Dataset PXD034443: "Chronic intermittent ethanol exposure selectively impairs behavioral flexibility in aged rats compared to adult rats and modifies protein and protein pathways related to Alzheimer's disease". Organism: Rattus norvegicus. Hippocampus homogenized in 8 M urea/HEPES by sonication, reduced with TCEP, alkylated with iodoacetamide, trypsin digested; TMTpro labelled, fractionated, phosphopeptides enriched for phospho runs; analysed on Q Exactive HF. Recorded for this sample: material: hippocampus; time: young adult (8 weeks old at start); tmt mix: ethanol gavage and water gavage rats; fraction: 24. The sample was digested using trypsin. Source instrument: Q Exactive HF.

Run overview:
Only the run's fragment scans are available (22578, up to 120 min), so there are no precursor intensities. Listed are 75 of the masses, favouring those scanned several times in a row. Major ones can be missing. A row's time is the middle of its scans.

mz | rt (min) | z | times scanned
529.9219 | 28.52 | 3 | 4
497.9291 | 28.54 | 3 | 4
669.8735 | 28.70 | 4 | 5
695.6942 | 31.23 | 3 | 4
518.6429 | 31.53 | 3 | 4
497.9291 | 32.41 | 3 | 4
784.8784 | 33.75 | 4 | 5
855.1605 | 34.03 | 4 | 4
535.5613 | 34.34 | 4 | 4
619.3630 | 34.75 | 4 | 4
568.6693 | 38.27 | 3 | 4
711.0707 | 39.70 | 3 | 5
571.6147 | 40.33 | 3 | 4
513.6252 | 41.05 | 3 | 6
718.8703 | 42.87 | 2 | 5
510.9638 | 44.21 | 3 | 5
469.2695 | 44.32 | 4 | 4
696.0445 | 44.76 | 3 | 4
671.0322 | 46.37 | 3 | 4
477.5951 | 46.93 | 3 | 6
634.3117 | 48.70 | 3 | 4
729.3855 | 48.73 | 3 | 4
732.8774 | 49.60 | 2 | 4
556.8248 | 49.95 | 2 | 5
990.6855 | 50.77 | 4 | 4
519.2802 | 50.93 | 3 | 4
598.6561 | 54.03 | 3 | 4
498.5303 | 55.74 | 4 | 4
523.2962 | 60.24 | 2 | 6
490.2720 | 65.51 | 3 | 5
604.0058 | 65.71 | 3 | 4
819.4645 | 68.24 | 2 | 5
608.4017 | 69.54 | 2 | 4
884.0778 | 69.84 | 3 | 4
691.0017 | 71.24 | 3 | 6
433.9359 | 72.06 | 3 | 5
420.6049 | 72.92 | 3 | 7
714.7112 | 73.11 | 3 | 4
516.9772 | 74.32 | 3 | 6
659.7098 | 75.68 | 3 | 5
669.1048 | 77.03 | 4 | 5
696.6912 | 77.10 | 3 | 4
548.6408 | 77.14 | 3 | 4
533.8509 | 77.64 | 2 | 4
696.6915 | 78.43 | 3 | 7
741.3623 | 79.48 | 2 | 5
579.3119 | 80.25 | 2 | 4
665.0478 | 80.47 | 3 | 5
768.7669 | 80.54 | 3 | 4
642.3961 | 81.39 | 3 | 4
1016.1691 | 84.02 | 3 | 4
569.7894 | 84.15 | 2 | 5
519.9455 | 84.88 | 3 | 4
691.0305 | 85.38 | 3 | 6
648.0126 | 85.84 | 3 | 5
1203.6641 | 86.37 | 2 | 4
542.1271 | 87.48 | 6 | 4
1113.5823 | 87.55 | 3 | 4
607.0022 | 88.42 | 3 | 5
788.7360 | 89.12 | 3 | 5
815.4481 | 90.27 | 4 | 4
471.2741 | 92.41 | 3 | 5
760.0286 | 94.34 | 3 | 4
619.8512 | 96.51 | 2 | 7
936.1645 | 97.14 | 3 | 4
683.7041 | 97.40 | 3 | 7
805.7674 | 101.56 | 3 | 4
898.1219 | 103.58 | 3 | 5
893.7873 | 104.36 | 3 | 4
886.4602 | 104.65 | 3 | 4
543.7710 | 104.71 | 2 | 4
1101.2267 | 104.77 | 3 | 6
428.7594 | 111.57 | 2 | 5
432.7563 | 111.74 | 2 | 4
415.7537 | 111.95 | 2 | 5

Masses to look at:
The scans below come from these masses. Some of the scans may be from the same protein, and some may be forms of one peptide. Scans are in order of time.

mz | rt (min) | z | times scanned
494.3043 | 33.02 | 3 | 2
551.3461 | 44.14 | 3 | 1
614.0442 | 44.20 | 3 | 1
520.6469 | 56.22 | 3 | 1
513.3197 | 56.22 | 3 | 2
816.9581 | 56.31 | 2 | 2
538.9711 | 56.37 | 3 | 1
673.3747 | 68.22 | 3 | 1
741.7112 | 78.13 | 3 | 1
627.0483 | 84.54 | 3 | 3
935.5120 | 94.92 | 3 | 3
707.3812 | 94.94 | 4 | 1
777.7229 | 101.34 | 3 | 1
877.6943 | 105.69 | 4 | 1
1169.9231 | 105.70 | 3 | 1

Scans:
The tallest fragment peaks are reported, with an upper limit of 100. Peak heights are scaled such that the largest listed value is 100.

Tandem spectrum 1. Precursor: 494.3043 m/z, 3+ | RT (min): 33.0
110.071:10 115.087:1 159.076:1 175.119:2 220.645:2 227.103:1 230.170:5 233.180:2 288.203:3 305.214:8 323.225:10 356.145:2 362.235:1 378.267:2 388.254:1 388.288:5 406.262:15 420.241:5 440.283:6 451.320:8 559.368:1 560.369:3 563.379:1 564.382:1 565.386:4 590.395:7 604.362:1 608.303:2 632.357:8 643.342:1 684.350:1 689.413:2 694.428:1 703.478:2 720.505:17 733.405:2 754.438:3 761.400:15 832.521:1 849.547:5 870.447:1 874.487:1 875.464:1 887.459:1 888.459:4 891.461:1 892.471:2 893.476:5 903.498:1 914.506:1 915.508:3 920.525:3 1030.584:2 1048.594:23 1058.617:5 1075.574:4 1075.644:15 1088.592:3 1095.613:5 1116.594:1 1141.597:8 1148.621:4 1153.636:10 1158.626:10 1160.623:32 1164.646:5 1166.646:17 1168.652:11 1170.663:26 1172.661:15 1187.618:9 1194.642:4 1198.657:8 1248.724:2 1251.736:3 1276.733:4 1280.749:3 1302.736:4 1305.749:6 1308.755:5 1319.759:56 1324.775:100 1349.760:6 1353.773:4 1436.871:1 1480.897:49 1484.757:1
Annotation:
| m/z | ion |
|---|---|
| 451.320 | y1 |
| 720.505 | y3 |
| 849.547 | y4 |
| 1075.644 | y6 |
| 406.262 | b1 |
| 632.357 | b3 |
| 761.400 | b4 |
| 874.487 | b5 |
| 1030.584 | b6 |
| 590.395 | y2-NH3 |
| 703.478 | y3-NH3 |
| 832.521 | y4-NH3 |
| 1058.617 | y6-NH3 |
| 378.267 | a1 |
| 604.362 | a3 |
| 733.405 | a4 |
| 1480.897 | precursor |
| 305.214 | intact tag |
Call: [TMTpro]-TPEEIRK[TMTpro] (prob. 80%) or [TMTpro]-TPEELRK[TMTpro] (prob. 15%)
The I/L forms fit the peaks equally well.
Protein: S-phase kinase-associated protein 1 (Skp1, Q6PEC4)

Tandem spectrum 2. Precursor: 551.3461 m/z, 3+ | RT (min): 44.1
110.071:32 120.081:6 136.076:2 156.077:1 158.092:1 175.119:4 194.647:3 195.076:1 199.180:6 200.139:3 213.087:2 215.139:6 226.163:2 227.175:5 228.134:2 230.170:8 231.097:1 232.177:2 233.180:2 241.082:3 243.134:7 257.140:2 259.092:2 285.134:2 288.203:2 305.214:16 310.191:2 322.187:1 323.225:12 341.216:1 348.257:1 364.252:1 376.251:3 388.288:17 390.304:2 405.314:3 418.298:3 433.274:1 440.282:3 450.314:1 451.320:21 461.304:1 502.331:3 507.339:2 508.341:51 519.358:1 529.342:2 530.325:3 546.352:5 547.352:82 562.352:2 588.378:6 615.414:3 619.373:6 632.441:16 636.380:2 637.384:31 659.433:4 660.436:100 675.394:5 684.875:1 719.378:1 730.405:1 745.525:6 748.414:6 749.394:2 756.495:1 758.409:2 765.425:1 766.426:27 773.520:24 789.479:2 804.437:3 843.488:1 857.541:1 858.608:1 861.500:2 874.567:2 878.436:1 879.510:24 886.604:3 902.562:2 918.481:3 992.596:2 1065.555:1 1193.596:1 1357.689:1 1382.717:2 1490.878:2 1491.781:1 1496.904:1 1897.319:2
Annotation:
| m/z | ion |
|---|---|
| 451.320 | y1 |
| 226.163 | y1++ |
| 508.341 | y2 |
| 637.384 | y3 |
| 766.426 | y4 |
| 879.510 | y5 |
| 992.596 | y6 |
| 547.352 | b2 |
| 660.436 | b3 |
| 773.520 | b4 |
| 886.604 | b5 |
| 619.373 | y3-H2O |
| 310.191 | y3-H2O++ |
| 748.414 | y4-H2O |
| 749.394 | y4-NH3 |
| 861.500 | y5-H2O |
| 529.342 | b2-H2O |
| 530.325 | b2-NH3 |
| 756.495 | b4-NH3 |
| 405.314 | a1 |
| 519.358 | a2 |
| 632.441 | a3 |
| 745.525 | a4 |
| 858.608 | a5 |
| 199.180 | internal II-CO |
| 200.139 | internal NI-CO |
| 215.139 | internal LE-CO |
| 227.175 | internal II |
| 228.134 | internal NI |
| 231.097 | internal EE-CO |
| 241.082 | internal EE-H2O |
| 243.134 | internal LE |
| 259.092 | internal EE |
| 341.216 | internal NII |
| 305.214 | intact tag |
Call: K[TMTpro]NIILEEGK[TMTpro] (prob. 95%)
Protein: Cofilin-1 (Cfl1, P45592)

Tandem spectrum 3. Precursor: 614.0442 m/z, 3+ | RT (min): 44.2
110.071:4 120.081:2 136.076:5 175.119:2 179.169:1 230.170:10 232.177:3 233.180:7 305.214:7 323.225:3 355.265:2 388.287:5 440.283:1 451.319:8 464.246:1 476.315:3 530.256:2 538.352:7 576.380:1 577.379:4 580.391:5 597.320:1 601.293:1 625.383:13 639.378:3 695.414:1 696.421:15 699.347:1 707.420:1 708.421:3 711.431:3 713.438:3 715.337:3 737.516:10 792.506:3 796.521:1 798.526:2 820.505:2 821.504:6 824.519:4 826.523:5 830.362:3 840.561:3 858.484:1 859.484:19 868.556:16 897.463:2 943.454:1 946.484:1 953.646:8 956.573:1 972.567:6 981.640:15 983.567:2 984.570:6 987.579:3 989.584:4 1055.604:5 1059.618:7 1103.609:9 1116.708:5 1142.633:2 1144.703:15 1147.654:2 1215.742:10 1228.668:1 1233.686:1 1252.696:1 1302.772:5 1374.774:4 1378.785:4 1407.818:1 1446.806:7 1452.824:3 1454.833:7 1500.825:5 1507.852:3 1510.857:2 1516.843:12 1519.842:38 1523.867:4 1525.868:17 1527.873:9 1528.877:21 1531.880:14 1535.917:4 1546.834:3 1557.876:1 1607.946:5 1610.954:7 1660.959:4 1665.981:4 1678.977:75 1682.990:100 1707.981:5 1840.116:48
Annotation:
| m/z | ion |
|---|---|
| 451.319 | y1 |
| 538.352 | y2 |
| 625.383 | y3 |
| 696.421 | y4 |
| 859.484 | y5 |
| 972.567 | y6 |
| 1103.609 | y7 |
| 737.516 | b1 |
| 868.556 | b2 |
| 981.640 | b3 |
| 1144.703 | b4 |
| 1215.742 | b5 |
| 1302.772 | b6 |
| 840.561 | a2 |
| 953.646 | a3 |
| 1116.708 | a4 |
| 1840.116 | precursor |
| 136.076 | Y immonium |
| 305.214 | intact tag |
Call: [TMTpro]-K[TMTpro]MIYASSK[TMTpro] (prob. 99%)
Protein: Cofilin-1 (Cfl1, P45592) (or a close relative)

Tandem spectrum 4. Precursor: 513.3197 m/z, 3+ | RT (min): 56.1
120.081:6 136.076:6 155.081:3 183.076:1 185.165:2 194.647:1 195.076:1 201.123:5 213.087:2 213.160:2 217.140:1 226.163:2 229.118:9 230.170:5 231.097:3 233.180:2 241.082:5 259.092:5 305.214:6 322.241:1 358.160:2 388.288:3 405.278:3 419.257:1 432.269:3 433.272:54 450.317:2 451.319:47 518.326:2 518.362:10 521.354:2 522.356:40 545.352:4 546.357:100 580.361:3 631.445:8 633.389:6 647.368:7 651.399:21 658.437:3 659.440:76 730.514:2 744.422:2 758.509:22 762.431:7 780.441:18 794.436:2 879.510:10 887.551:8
Annotation:
| m/z | ion |
|---|---|
| 451.319 | y1 |
| 226.163 | y1++ |
| 522.356 | y2 |
| 651.399 | y3 |
| 780.441 | y4 |
| 879.510 | y5 |
| 433.272 | b1 |
| 546.357 | b2 |
| 659.440 | b3 |
| 758.509 | b4 |
| 887.551 | b5 |
| 633.389 | y3-H2O |
| 762.431 | y4-H2O |
| 405.278 | a1 |
| 518.362 | a2 |
| 631.445 | a3 |
| 730.514 | a4 |
| 185.165 | internal IV-CO |
| 201.123 | internal VE-CO |
| 213.160 | internal IV |
| 229.118 | internal VE |
| 231.097 | internal EE-CO |
| 241.082 | internal EE-H2O |
| 259.092 | internal EE |
| 358.160 | internal VEE |
| 305.214 | intact tag |
Call: [TMTpro]-QIIVEEAK[TMTpro] (prob. 99%)
Protein: a variant or close relative of Cofilin-1 (Cfl1, P45592)

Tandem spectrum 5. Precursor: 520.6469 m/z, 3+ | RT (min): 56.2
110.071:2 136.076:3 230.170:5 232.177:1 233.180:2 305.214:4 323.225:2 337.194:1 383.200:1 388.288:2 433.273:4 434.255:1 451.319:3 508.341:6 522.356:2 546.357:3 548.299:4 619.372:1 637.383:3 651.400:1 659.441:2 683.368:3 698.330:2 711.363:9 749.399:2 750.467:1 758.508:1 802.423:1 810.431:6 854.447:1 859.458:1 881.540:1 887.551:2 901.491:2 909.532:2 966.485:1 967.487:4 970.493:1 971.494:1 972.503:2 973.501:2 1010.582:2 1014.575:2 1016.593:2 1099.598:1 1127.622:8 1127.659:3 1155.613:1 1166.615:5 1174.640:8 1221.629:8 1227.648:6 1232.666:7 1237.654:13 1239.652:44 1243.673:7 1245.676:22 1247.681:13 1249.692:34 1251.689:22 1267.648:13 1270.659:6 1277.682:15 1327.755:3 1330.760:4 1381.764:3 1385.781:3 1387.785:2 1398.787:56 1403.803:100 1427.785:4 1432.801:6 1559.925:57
Annotation:
| m/z | ion |
|---|---|
| 451.319 | y1 |
| 522.356 | y2 |
| 337.194 | y3++ |
| 802.423 | y4 |
| 901.491 | y5 |
| 1014.575 | y6 |
| 1127.659 | y7 |
| 433.273 | b1 |
| 546.357 | b2 |
| 659.441 | b3 |
| 758.508 | b4 |
| 887.551 | b5 |
| 1559.925 | precursor |
| 305.214 | intact tag |
Call: [TMTpro]-QIIVEEAK[TMTpro] and a sodium ion in place of a proton (+21.982 Da), position not fixed by the fragments (prob. 40%)
Protein: a variant or close relative of Cofilin-1 (Cfl1, P45592), if the peptide is right

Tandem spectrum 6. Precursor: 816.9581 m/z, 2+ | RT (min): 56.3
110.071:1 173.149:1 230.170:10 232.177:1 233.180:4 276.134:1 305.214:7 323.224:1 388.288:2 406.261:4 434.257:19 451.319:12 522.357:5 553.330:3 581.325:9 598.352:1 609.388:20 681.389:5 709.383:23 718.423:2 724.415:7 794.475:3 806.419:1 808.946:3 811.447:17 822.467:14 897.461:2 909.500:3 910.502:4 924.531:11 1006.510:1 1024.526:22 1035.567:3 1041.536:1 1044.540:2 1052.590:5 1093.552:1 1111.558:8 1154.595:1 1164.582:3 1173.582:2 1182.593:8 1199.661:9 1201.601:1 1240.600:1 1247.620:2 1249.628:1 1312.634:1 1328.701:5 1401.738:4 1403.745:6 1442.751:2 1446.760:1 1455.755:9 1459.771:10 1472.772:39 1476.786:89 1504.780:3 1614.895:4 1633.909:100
Annotation:
| m/z | ion |
|---|---|
| 451.319 | y1 |
| 522.357 | y2 |
| 609.388 | y3 |
| 724.415 | y4 |
| 811.447 | y5 |
| 924.531 | y6 |
| 1052.590 | y7 |
| 1199.661 | y8 |
| 434.257 | b1 |
| 581.325 | b2 |
| 709.383 | b3 |
| 822.467 | b4 |
| 909.500 | b5 |
| 1024.526 | b6 |
| 1111.558 | b7 |
| 1182.593 | b8 |
| 1035.567 | y7-NH3 |
| 1006.510 | b6-H2O |
| 1093.552 | b7-H2O |
| 1164.582 | b8-H2O |
| 406.261 | a1 |
| 553.330 | a2 |
| 681.389 | a3 |
| 794.475 | a4 |
| 1154.595 | a8 |
| 305.214 | intact tag |
Call: [TMTpro]-EFQLSDSAK[TMTpro] (prob. 99%)
Protein: Guanine nucleotide-binding protein subunit alpha-11 (Gna11, Q9JID2)

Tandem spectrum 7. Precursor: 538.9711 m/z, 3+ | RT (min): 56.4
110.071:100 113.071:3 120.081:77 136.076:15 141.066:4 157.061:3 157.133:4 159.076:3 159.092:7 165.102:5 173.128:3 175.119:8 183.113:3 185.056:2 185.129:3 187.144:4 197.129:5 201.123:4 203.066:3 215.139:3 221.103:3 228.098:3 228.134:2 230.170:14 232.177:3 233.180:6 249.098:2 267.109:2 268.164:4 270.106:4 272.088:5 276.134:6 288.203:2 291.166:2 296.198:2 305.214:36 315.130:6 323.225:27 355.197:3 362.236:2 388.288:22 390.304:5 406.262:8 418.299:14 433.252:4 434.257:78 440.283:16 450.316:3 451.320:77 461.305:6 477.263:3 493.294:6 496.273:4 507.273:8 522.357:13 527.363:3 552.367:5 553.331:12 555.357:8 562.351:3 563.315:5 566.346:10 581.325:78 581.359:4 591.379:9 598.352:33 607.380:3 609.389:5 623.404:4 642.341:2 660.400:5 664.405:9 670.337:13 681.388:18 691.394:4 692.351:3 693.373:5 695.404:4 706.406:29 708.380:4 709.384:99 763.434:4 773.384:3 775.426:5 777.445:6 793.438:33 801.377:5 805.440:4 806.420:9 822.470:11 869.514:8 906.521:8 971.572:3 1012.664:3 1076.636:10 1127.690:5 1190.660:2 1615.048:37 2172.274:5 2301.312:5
Relative to scan 6, this peptide measures about 18.01 Da lighter. The peaks in common include that scan's b1, b2, b3, b4, y1, y2 and y3. Shifted by that mass: scan 6's y4 to 706.406, y5 to 793.438, y6 to 906.521.
Annotation:
| m/z | ion |
|---|---|
| 451.320 | y1 |
| 522.357 | y2 |
| 609.389 | y3 |
| 706.406 | y4 |
| 793.438 | y5 |
| 906.521 | y6 |
| 434.257 | b1 |
| 581.325 | b2 |
| 709.384 | b3 |
| 822.470 | b4 |
| 591.379 | y3-H2O |
| 775.426 | y5-H2O |
| 563.315 | b2-H2O |
| 692.351 | b3-NH3 |
| 805.440 | b4-NH3 |
| 406.262 | a1 |
| 553.331 | a2 |
| 681.388 | a3 |
| 141.066 | internal SA-H2O |
| 157.061 | internal SD[Dehydrated]-CO |
| 159.076 | internal SA |
| 173.128 | internal LS-CO |
| 183.113 | internal LS-H2O |
| 185.056 | internal SD[Dehydrated] |
| 201.123 | internal LS |
| 272.088 | internal SD[Dehydrated]S |
| 276.134 | internal FQ |
| 120.081 | F immonium |
| 305.214 | intact tag |
Call: [TMTpro]-EFQLSD[Dehydrated]SAK[TMTpro] (prob. 65%) or [TMTpro]-EFQLSDS[Dehydrated]AK[TMTpro] (prob. 15%) or [TMTpro]-EFQLS[Dehydrated]DSAK[TMTpro] (prob. 10%)
These differ only in where the modification sits.
Protein: Guanine nucleotide-binding protein subunit alpha-11 (Gna11, Q9JID2)

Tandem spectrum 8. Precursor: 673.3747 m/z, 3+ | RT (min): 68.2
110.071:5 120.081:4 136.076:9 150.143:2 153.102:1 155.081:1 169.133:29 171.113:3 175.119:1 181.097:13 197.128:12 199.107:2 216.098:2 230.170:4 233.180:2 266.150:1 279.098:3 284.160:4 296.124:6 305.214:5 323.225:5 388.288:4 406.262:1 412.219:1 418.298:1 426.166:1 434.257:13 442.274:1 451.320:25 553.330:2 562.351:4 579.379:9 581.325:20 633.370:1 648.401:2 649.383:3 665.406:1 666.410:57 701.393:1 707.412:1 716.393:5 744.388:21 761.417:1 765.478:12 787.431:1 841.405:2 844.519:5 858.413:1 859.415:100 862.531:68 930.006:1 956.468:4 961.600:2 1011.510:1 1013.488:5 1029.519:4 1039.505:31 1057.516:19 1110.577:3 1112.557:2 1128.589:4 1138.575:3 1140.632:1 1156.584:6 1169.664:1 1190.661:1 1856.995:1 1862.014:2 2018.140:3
Annotation:
| m/z | ion |
|---|---|
| 451.320 | y1 |
| 579.379 | y2 |
| 666.410 | y3 |
| 765.478 | y4 |
| 862.531 | y5 |
| 961.600 | y6 |
| 434.257 | b1 |
| 581.325 | b2 |
| 744.388 | b3 |
| 859.415 | b4 |
| 956.468 | b5 |
| 1057.516 | b6 |
| 1156.584 | b7 |
| 562.351 | y2-NH3 |
| 648.401 | y3-H2O |
| 649.383 | y3-NH3 |
| 844.519 | y5-H2O |
| 841.405 | b4-H2O |
| 1039.505 | b6-H2O |
| 1138.575 | b7-H2O |
| 406.262 | a1 |
| 553.330 | a2 |
| 716.393 | a3 |
| 1029.519 | a6 |
| 1128.589 | a7 |
| 169.133 | internal VP-CO |
| 171.113 | internal PT-CO |
| 181.097 | internal PT-H2O |
| 197.128 | internal VP |
| 199.107 | internal PT |
| 216.098 | internal SQ |
| 266.150 | internal PVS-H2O |
| 279.098 | internal YD |
| 284.160 | internal PVS |
| 412.219 | internal PVSQ |
| 426.166 | internal FYD |
| 120.081 | F immonium |
| 136.076 | Y immonium |
| 305.214 | intact tag |
Call: [TMTpro]-EFYDPTVPVSQK[TMTpro] (prob. 99%)
Protein: Claudin-5 (Cldn5, Q9JKD6)

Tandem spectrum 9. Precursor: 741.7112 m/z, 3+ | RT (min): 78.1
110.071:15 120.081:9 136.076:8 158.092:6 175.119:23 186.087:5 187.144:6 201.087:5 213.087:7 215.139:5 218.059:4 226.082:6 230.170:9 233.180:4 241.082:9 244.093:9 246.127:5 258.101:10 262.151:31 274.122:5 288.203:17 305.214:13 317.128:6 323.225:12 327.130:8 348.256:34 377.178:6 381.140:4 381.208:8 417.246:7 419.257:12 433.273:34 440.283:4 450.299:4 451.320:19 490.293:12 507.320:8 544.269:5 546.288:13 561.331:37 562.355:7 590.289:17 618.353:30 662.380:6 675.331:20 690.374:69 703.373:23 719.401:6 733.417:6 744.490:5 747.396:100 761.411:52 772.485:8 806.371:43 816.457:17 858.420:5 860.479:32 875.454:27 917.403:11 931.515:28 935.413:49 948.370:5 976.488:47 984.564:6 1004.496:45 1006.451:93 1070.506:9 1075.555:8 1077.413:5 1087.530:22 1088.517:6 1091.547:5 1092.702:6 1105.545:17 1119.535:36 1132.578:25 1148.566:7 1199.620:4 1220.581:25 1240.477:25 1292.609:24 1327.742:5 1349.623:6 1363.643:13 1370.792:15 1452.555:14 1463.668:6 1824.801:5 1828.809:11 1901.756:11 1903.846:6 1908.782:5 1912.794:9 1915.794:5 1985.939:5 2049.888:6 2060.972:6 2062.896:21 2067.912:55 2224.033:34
Annotation:
| m/z | ion |
|---|---|
| 175.119 | y1 |
| 262.151 | y2 |
| 377.178 | y3 |
| 590.289 | y5 |
| 703.373 | y6 |
| 816.457 | y7 |
| 976.488 | y8 |
| 1075.555 | y9 |
| 1132.578 | y10 |
| 1292.609 | y11 |
| 1363.643 | y12 |
| 419.257 | b1 |
| 490.293 | b2 |
| 618.353 | b3 |
| 747.396 | b4 |
| 860.479 | b5 |
| 931.515 | b6 |
| 1091.547 | b7 |
| 1148.566 | b8 |
| 158.092 | y1-NH3 |
| 858.420 | y15-H2O++ |
| 719.401 | a4 |
| 317.128 | internal C[Carbamidomethyl]GV |
| 305.214 | intact tag |
Call: [TMTpro]-NAQELAC[Carbamidomethyl]GVC[Carbamidomethyl]LLNVDSR (prob. 99%)
Protein: Synergin gamma (Synrg, Q9JKC9)
Further peaks fit a co-eluting peptide: [TMTpro]-QQEANETLAEMEEELR (3+, m/z 742.03): y2 288.203, y3 417.246, y4 546.288, b2 561.331, y5 675.331, b3 690.374, b4 761.411, y6 806.371, b5 875.454, y7 935.413, b6 1004.496, y8 1006.451, b7 1105.545, y9 1119.535, y10 1220.581, y11 1349.623, y12 1463.668

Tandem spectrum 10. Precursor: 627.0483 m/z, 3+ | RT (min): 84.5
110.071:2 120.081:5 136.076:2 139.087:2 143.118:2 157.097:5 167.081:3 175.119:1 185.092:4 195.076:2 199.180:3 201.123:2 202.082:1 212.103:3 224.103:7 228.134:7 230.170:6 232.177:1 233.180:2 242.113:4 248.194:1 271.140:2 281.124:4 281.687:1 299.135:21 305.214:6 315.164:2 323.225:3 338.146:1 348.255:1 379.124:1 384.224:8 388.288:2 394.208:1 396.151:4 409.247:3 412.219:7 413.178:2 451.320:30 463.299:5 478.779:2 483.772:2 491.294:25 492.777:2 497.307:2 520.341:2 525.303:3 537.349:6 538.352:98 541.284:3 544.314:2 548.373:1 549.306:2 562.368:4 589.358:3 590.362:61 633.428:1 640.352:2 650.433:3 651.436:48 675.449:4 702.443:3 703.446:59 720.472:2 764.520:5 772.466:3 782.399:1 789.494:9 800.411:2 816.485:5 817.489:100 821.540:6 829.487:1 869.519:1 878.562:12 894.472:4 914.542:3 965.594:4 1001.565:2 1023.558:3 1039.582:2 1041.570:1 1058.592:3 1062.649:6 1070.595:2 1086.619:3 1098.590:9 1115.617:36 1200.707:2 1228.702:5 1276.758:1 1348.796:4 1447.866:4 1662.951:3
Annotation:
| m/z | ion |
|---|---|
| 451.320 | y1 |
| 538.352 | y2 |
| 651.436 | y3 |
| 764.520 | y4 |
| 821.540 | y5 |
| 878.562 | y6 |
| 965.594 | y7 |
| 1062.649 | y8 |
| 491.294 | b1 |
| 590.362 | b2 |
| 703.446 | b3 |
| 817.489 | b4 |
| 914.542 | b5 |
| 1001.565 | b6 |
| 1058.592 | b7 |
| 1115.617 | b8 |
| 1228.702 | b9 |
| 520.341 | y2-H2O |
| 633.428 | y3-H2O |
| 1041.570 | b7-NH3 |
| 1098.590 | b8-NH3 |
| 463.299 | a1 |
| 562.368 | a2 |
| 675.449 | a3 |
| 789.494 | a4 |
| 1200.707 | a9 |
| 157.097 | internal PS-CO |
| 167.081 | internal PS-H2O |
| 185.092 | internal PS |
| 201.123 | internal IS |
| 202.082 | internal SGG |
| 212.103 | internal NP |
| 224.103 | internal PSG-H2O |
| 228.134 | internal IN |
| 242.113 | internal PSG |
| 281.124 | internal NPS-H2O |
| 299.135 | internal NPS |
| 315.164 | internal SGGL |
| 412.219 | internal INPS |
| 525.303 | internal PSGGLI |
| 305.214 | intact tag |
Call: [TMTpro]-WVINPSGGLISK[TMTpro] (prob. 99%)
Protein: Sterol carrier protein 2 (Scp2, P11915)

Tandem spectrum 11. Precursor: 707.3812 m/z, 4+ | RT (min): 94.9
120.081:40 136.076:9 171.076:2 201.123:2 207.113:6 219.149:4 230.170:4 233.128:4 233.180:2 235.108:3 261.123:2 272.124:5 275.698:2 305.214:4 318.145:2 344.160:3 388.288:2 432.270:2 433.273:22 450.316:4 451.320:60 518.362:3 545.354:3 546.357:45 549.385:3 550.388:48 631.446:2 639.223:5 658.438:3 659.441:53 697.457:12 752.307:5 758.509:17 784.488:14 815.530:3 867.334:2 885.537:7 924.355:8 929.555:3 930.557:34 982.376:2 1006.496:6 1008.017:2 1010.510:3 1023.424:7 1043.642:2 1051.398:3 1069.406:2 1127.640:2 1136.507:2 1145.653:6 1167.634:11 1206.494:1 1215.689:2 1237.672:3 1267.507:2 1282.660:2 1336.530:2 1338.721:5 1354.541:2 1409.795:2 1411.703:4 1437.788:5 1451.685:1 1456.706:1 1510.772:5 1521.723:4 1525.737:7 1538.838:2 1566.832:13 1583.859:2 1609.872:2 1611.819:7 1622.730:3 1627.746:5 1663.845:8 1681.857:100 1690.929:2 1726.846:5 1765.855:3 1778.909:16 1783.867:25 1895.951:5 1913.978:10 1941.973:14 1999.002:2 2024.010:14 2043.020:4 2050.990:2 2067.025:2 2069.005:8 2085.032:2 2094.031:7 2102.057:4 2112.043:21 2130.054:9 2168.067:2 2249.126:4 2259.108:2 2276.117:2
Annotation:
| m/z | ion |
|---|---|
| 451.320 | y1 |
| 550.388 | y2 |
| 275.698 | y2++ |
| 697.457 | y3 |
| 784.488 | y4 |
| 885.537 | y5 |
| 1145.653 | y7 |
| 1282.660 | y8 |
| 1411.703 | y9 |
| 1510.772 | y10 |
| 1611.819 | y11 |
| 1726.846 | y12 |
| 1783.867 | y13 |
| 1006.496 | y15++ |
| 2069.005 | y16 |
| 2168.067 | y17 |
| 433.273 | b1 |
| 546.357 | b2 |
| 659.441 | b3 |
| 758.509 | b4 |
| 815.530 | b5 |
| 930.557 | b6 |
| 1043.642 | b7 |
| 1215.689 | b9 |
| 1681.857 | b13 |
| 1778.909 | b14 |
| 1941.973 | b15 |
| 2043.020 | b16 |
| 2130.054 | b17 |
| 1127.640 | y7-H2O |
| 1765.855 | y13-H2O |
| 2050.990 | y16-H2O |
| 1663.845 | b13-H2O |
| 2112.043 | b17-H2O |
| 2259.108 | b18-H2O |
| 518.362 | a2 |
| 631.446 | a3 |
| 1913.978 | a15 |
| 2102.057 | a17 |
| 201.123 | internal TV |
| 207.113 | internal SF-CO |
| 233.128 | internal PY-CO |
| 235.108 | internal SF |
| 261.123 | internal PY |
| 272.124 | internal VGD |
| 120.081 | F immonium |
| 136.076 | Y immonium |
| 305.214 | intact tag |
Call: [TMTpro]-QILVGDIGDTVEDPYTSFVK[TMTpro] + a sodium ion in place of a proton (+21.982 Da) (site open) (prob. 90%)
Protein: a variant or close relative of Cofilin-1 (Cfl1, P45592)

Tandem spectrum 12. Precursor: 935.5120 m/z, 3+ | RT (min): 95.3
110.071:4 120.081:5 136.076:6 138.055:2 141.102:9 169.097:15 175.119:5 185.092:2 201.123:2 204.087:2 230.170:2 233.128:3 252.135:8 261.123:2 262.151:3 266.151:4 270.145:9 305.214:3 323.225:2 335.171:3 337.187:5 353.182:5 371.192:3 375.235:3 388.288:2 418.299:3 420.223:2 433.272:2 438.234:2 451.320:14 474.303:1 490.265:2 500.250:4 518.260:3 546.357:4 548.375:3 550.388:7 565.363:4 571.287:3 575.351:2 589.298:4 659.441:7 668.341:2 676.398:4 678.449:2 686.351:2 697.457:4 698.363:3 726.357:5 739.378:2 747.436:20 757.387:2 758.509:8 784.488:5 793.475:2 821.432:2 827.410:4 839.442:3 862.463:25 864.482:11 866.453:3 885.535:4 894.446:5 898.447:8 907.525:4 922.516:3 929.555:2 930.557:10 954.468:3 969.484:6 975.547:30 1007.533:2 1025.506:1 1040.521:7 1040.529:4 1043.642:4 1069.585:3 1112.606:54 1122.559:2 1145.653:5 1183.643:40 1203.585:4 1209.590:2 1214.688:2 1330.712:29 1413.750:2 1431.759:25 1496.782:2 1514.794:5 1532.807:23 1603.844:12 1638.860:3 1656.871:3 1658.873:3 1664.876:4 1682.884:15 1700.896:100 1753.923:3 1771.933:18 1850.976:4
Relative to scan 11, this peptide measures about 21.98 Da lighter. Recurring here: scan 11's b6, b7, y1, y2, y3, y4, y5 and y7.
Annotation:
| m/z | ion |
|---|---|
| 451.320 | y1 |
| 550.388 | y2 |
| 697.457 | y3 |
| 784.488 | y4 |
| 885.535 | y5 |
| 1145.653 | y7 |
| 433.272 | b1 |
| 546.357 | b2 |
| 659.441 | b3 |
| 758.509 | b4 |
| 930.557 | b6 |
| 1043.642 | b7 |
| 120.081 | F immonium |
| 136.076 | Y immonium |
| 305.214 | intact tag |
Call: [TMTpro]-QILVGDIGDTVEDPYTSFVK[TMTpro] (prob. 90%)
Protein: a variant or close relative of Cofilin-1 (Cfl1, P45592)

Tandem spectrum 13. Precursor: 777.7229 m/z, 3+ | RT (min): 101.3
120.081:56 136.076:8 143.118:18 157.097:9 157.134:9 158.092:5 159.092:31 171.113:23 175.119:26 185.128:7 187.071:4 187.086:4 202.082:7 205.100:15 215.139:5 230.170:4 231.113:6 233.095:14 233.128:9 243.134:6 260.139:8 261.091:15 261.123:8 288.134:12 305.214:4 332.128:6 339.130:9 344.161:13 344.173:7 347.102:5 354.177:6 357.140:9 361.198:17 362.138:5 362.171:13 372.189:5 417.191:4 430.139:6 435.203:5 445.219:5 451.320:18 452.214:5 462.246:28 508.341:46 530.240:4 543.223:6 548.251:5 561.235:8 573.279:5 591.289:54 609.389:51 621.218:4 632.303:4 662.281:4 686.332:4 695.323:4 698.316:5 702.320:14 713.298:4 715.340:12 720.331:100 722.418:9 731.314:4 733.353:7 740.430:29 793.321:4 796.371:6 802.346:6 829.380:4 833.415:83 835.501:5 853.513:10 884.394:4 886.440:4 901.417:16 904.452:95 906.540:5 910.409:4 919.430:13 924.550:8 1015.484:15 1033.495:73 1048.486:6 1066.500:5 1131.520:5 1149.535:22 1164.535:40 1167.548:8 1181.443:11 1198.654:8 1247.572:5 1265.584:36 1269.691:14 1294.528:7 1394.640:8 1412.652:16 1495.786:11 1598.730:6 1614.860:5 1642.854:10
Annotation:
| m/z | ion |
|---|---|
| 451.320 | y1 |
| 508.341 | y2 |
| 609.389 | y3 |
| 740.430 | y4 |
| 853.513 | y5 |
| 924.550 | y6 |
| 187.071 | b2 |
| 347.102 | b3 |
| 561.235 | b5 |
| 662.281 | b6 |
| 793.321 | b7 |
| 1181.443 | b11 |
| 1294.528 | b12 |
| 722.418 | y4-H2O |
| 835.501 | y5-H2O |
| 906.540 | y6-H2O |
| 430.139 | b4-H2O |
| 543.223 | b5-H2O |
| 305.214 | intact tag |
Call: ADC[Carbamidomethyl]TITMADSDLLALMTGK[TMTpro] (prob. 99%)
Protein: Sterol carrier protein 2 (Scp2, P11915)

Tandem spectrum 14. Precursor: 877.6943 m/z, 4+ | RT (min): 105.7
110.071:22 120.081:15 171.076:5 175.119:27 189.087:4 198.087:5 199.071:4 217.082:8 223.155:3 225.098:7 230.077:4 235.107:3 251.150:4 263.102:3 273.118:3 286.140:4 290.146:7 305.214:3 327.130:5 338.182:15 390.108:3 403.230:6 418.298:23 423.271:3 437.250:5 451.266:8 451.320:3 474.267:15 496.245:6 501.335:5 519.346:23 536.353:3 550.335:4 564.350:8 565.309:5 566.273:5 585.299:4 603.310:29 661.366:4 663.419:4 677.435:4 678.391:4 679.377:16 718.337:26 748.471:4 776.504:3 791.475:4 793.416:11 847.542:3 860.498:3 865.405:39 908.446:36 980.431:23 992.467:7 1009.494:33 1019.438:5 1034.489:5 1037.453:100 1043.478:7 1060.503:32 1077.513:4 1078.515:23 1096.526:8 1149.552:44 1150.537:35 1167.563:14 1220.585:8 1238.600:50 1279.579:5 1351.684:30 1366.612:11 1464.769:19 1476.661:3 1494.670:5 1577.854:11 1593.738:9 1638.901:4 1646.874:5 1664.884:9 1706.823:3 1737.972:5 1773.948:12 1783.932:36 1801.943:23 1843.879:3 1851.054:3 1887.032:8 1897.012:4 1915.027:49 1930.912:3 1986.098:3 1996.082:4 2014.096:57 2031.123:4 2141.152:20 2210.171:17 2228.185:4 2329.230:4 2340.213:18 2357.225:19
Annotation:
| m/z | ion |
|---|---|
| 175.119 | y1 |
| 290.146 | y2 |
| 403.230 | y3 |
| 474.267 | y4 |
| 603.310 | y5 |
| 718.337 | y6 |
| 865.405 | y7 |
| 980.431 | y8 |
| 1037.453 | y9 |
| 1150.537 | y10 |
| 1279.579 | y11 |
| 1366.612 | y12 |
| 1494.670 | y13 |
| 1593.738 | y14 |
| 1706.823 | y15 |
| 1843.879 | y16 |
| 1930.912 | y17 |
| 418.298 | b1 |
| 519.346 | b2 |
| 679.377 | b3 |
| 793.416 | b4 |
| 908.446 | b5 |
| 1009.494 | b6 |
| 1096.526 | b7 |
| 1167.563 | b8 |
| 1238.600 | b9 |
| 1351.684 | b10 |
| 1464.769 | b11 |
| 1577.854 | b12 |
| 1664.884 | b13 |
| 1801.943 | b14 |
| 1915.027 | b15 |
| 2014.096 | b16 |
| 273.118 | y2-NH3 |
| 585.299 | y5-H2O |
| 1019.438 | y9-H2O |
| 1476.661 | y13-H2O |
| 501.335 | b2-H2O |
| 661.366 | b3-H2O |
| 992.467 | b6-NH3 |
| 1078.515 | b7-H2O |
| 1149.552 | b8-H2O |
| 1220.585 | b9-H2O |
| 1646.874 | b13-H2O |
| 1783.932 | b14-H2O |
| 1897.012 | b15-H2O |
| 1996.082 | b16-H2O |
| 2340.213 | b19-H2O |
| 1773.948 | a14 |
| 1887.032 | a15 |
| 1986.098 | a16 |
| 171.076 | internal TS-H2O |
| 189.087 | internal TS |
| 199.071 | internal DT-H2O |
| 217.082 | internal DT |
| 223.155 | internal HI-CO |
| 225.098 | internal SH |
| 230.077 | internal ND |
| 235.107 | internal DF-CO |
| 251.150 | internal HI |
| 263.102 | internal DF |
| 286.140 | internal IGD |
| 338.182 | internal ISH |
| 390.108 | internal C[Carbamidomethyl]ND |
| 437.250 | internal SHIV |
| 451.266 | internal LISH |
| 110.071 | H immonium |
| 120.081 | F immonium |
| 305.214 | intact tag |
Call: [TMTpro]-LTC[Carbamidomethyl]NDTSAALLISHIVQSEIGDFDEALDR (prob. 99%)
Protein: FERM, ARHGEF and pleckstrin domain-containing protein 1 (Farp1, F1LYQ8)

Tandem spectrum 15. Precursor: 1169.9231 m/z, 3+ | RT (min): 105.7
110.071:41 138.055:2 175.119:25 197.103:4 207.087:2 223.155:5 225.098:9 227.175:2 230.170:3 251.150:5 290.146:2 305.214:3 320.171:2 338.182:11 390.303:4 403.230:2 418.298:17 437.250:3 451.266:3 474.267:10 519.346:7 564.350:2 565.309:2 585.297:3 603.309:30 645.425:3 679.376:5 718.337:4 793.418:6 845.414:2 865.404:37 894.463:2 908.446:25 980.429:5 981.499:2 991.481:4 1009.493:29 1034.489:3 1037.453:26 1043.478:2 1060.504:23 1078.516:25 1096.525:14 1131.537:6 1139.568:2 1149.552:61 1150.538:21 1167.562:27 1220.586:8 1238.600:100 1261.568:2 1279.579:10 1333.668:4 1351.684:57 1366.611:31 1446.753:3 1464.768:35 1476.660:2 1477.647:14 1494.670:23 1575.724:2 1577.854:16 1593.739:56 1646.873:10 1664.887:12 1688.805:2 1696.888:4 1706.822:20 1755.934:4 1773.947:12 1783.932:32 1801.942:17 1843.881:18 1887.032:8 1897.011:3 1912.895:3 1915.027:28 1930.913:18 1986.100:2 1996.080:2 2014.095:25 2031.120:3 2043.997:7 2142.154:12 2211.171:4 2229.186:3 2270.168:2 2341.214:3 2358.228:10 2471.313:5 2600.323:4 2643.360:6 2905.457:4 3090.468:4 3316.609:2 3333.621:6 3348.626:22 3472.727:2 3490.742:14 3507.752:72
Same neutral mass as scan 14, in a different charge state and at about the same time. Shared peaks include scan 14's y10, y11, y12, y13, y14, y15, y16 and y17.
Annotation:
| m/z | ion |
|---|---|
| 175.119 | y1 |
| 290.146 | y2 |
| 403.230 | y3 |
| 474.267 | y4 |
| 603.309 | y5 |
| 718.337 | y6 |
| 865.404 | y7 |
| 980.429 | y8 |
| 1037.453 | y9 |
| 1150.538 | y10 |
| 1279.579 | y11 |
| 1366.611 | y12 |
| 1494.670 | y13 |
| 1593.739 | y14 |
| 1706.822 | y15 |
| 1843.881 | y16 |
| 1930.913 | y17 |
| 2043.997 | y18 |
| 2270.168 | y20 |
| 2341.214 | y21 |
| 2600.323 | y24 |
| 3090.468 | y28 |
| 418.298 | b1 |
| 519.346 | b2 |
| 679.376 | b3 |
| 793.418 | b4 |
| 908.446 | b5 |
| 1009.493 | b6 |
| 1096.525 | b7 |
| 1167.562 | b8 |
| 1238.600 | b9 |
| 1351.684 | b10 |
| 1464.768 | b11 |
| 1577.854 | b12 |
| 1664.887 | b13 |
| 1801.942 | b14 |
| 1915.027 | b15 |
| 2014.095 | b16 |
| 2142.154 | b17 |
| 2229.186 | b18 |
| 2358.228 | b19 |
| 2471.313 | b20 |
| 2643.360 | b22 |
| 2905.457 | b24 |
| 3333.621 | b28 |
| 585.297 | y5-H2O |
| 1261.568 | y11-H2O |
| 1476.660 | y13-H2O |
| 1477.647 | y13-NH3 |
| 1575.724 | y14-H2O |
| 1688.805 | y15-H2O |
| 1912.895 | y17-H2O |
| 991.481 | b6-H2O |
| 1078.516 | b7-H2O |
| 1149.552 | b8-H2O |
| 1220.586 | b9-H2O |
| 1333.668 | b10-H2O |
| 1446.753 | b11-H2O |
| 1646.873 | b13-H2O |
| 1783.932 | b14-H2O |
| 1897.011 | b15-H2O |
| 1996.080 | b16-H2O |
| 2211.171 | b18-H2O |
| 3316.609 | b28-NH3 |
| 390.303 | a1 |
| 981.499 | a6 |
| 1139.568 | a8 |
| 1773.947 | a14 |
| 1887.032 | a15 |
| 1986.100 | a16 |
| 3507.752 | precursor |
| 197.103 | internal SH-CO |
| 207.087 | internal SH-H2O |
| 223.155 | internal HI-CO |
| 225.098 | internal SH |
| 227.175 | internal LL |
| 251.150 | internal HI |
| 320.171 | internal ISH-H2O |
| 338.182 | internal ISH |
| 437.250 | internal SHIV |
| 451.266 | internal LISH |
| 110.071 | H immonium |
| 305.214 | intact tag |
Call: [TMTpro]-LTC[Carbamidomethyl]NDTSAALLISHIVQSEIGDFDEALDR (prob. 99%)
Protein: FERM, ARHGEF and pleckstrin domain-containing protein 1 (Farp1, F1LYQ8)

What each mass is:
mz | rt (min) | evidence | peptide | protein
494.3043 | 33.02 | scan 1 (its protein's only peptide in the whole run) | [TMTpro]-TPEEIRK[TMTpro] (I or L uncertain) | Skp1 (rests on one peptide)
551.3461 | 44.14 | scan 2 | K[TMTpro]NIILEEGK[TMTpro] | Cfl1
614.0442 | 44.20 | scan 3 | [TMTpro]-K[TMTpro]MIYASSK[TMTpro] | Cfl1 (or a close relative)
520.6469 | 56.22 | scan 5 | [TMTpro]-QIIVEEAK[TMTpro] with a sodium ion in place of a proton (+21.982 Da); the site is not settled (only a guess) | a variant or close relative of Cfl1, if the peptide is right
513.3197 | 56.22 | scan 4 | [TMTpro]-QIIVEEAK[TMTpro] | a variant or close relative of Cfl1
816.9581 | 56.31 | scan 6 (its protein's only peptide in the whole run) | [TMTpro]-EFQLSDSAK[TMTpro] | Gna11 (rests on one peptide)
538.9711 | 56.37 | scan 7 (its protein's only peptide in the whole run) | [TMTpro]-EFQLSD[Dehydrated]SAK[TMTpro] (site uncertain) | Gna11 (rests on one peptide)
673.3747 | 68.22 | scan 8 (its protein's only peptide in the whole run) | [TMTpro]-EFYDPTVPVSQK[TMTpro] | Cldn5 (rests on one peptide)
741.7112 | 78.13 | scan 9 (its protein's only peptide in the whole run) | [TMTpro]-NAQELAC[Carbamidomethyl]GVC[Carbamidomethyl]LLNVDSR | Synrg (rests on one peptide)
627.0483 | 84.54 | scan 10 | [TMTpro]-WVINPSGGLISK[TMTpro] | Scp2
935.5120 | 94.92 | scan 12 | [TMTpro]-QILVGDIGDTVEDPYTSFVK[TMTpro] | a variant or close relative of Cfl1
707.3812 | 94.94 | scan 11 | [TMTpro]-QILVGDIGDTVEDPYTSFVK[TMTpro] with a sodium ion in place of a proton (+21.982 Da); the site is not settled | a variant or close relative of Cfl1
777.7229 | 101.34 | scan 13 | ADC[Carbamidomethyl]TITMADSDLLALMTGK[TMTpro] | Scp2
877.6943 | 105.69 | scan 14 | [TMTpro]-LTC[Carbamidomethyl]NDTSAALLISHIVQSEIGDFDEALDR | Farp1
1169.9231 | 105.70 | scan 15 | [TMTpro]-LTC[Carbamidomethyl]NDTSAALLISHIVQSEIGDFDEALDR | Farp1

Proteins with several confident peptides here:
- Scans 2, 3, 4, 11 and 12: 4 peptides of Cofilin-1 (Cfl1, P45592) or of its close relatives. Scan 5 may belong here too.
- Scans 10 and 13: 2 peptides of Sterol carrier protein 2 (Scp2, P11915). These scans cover residues 342-353 and 493-511 of its 547 residues.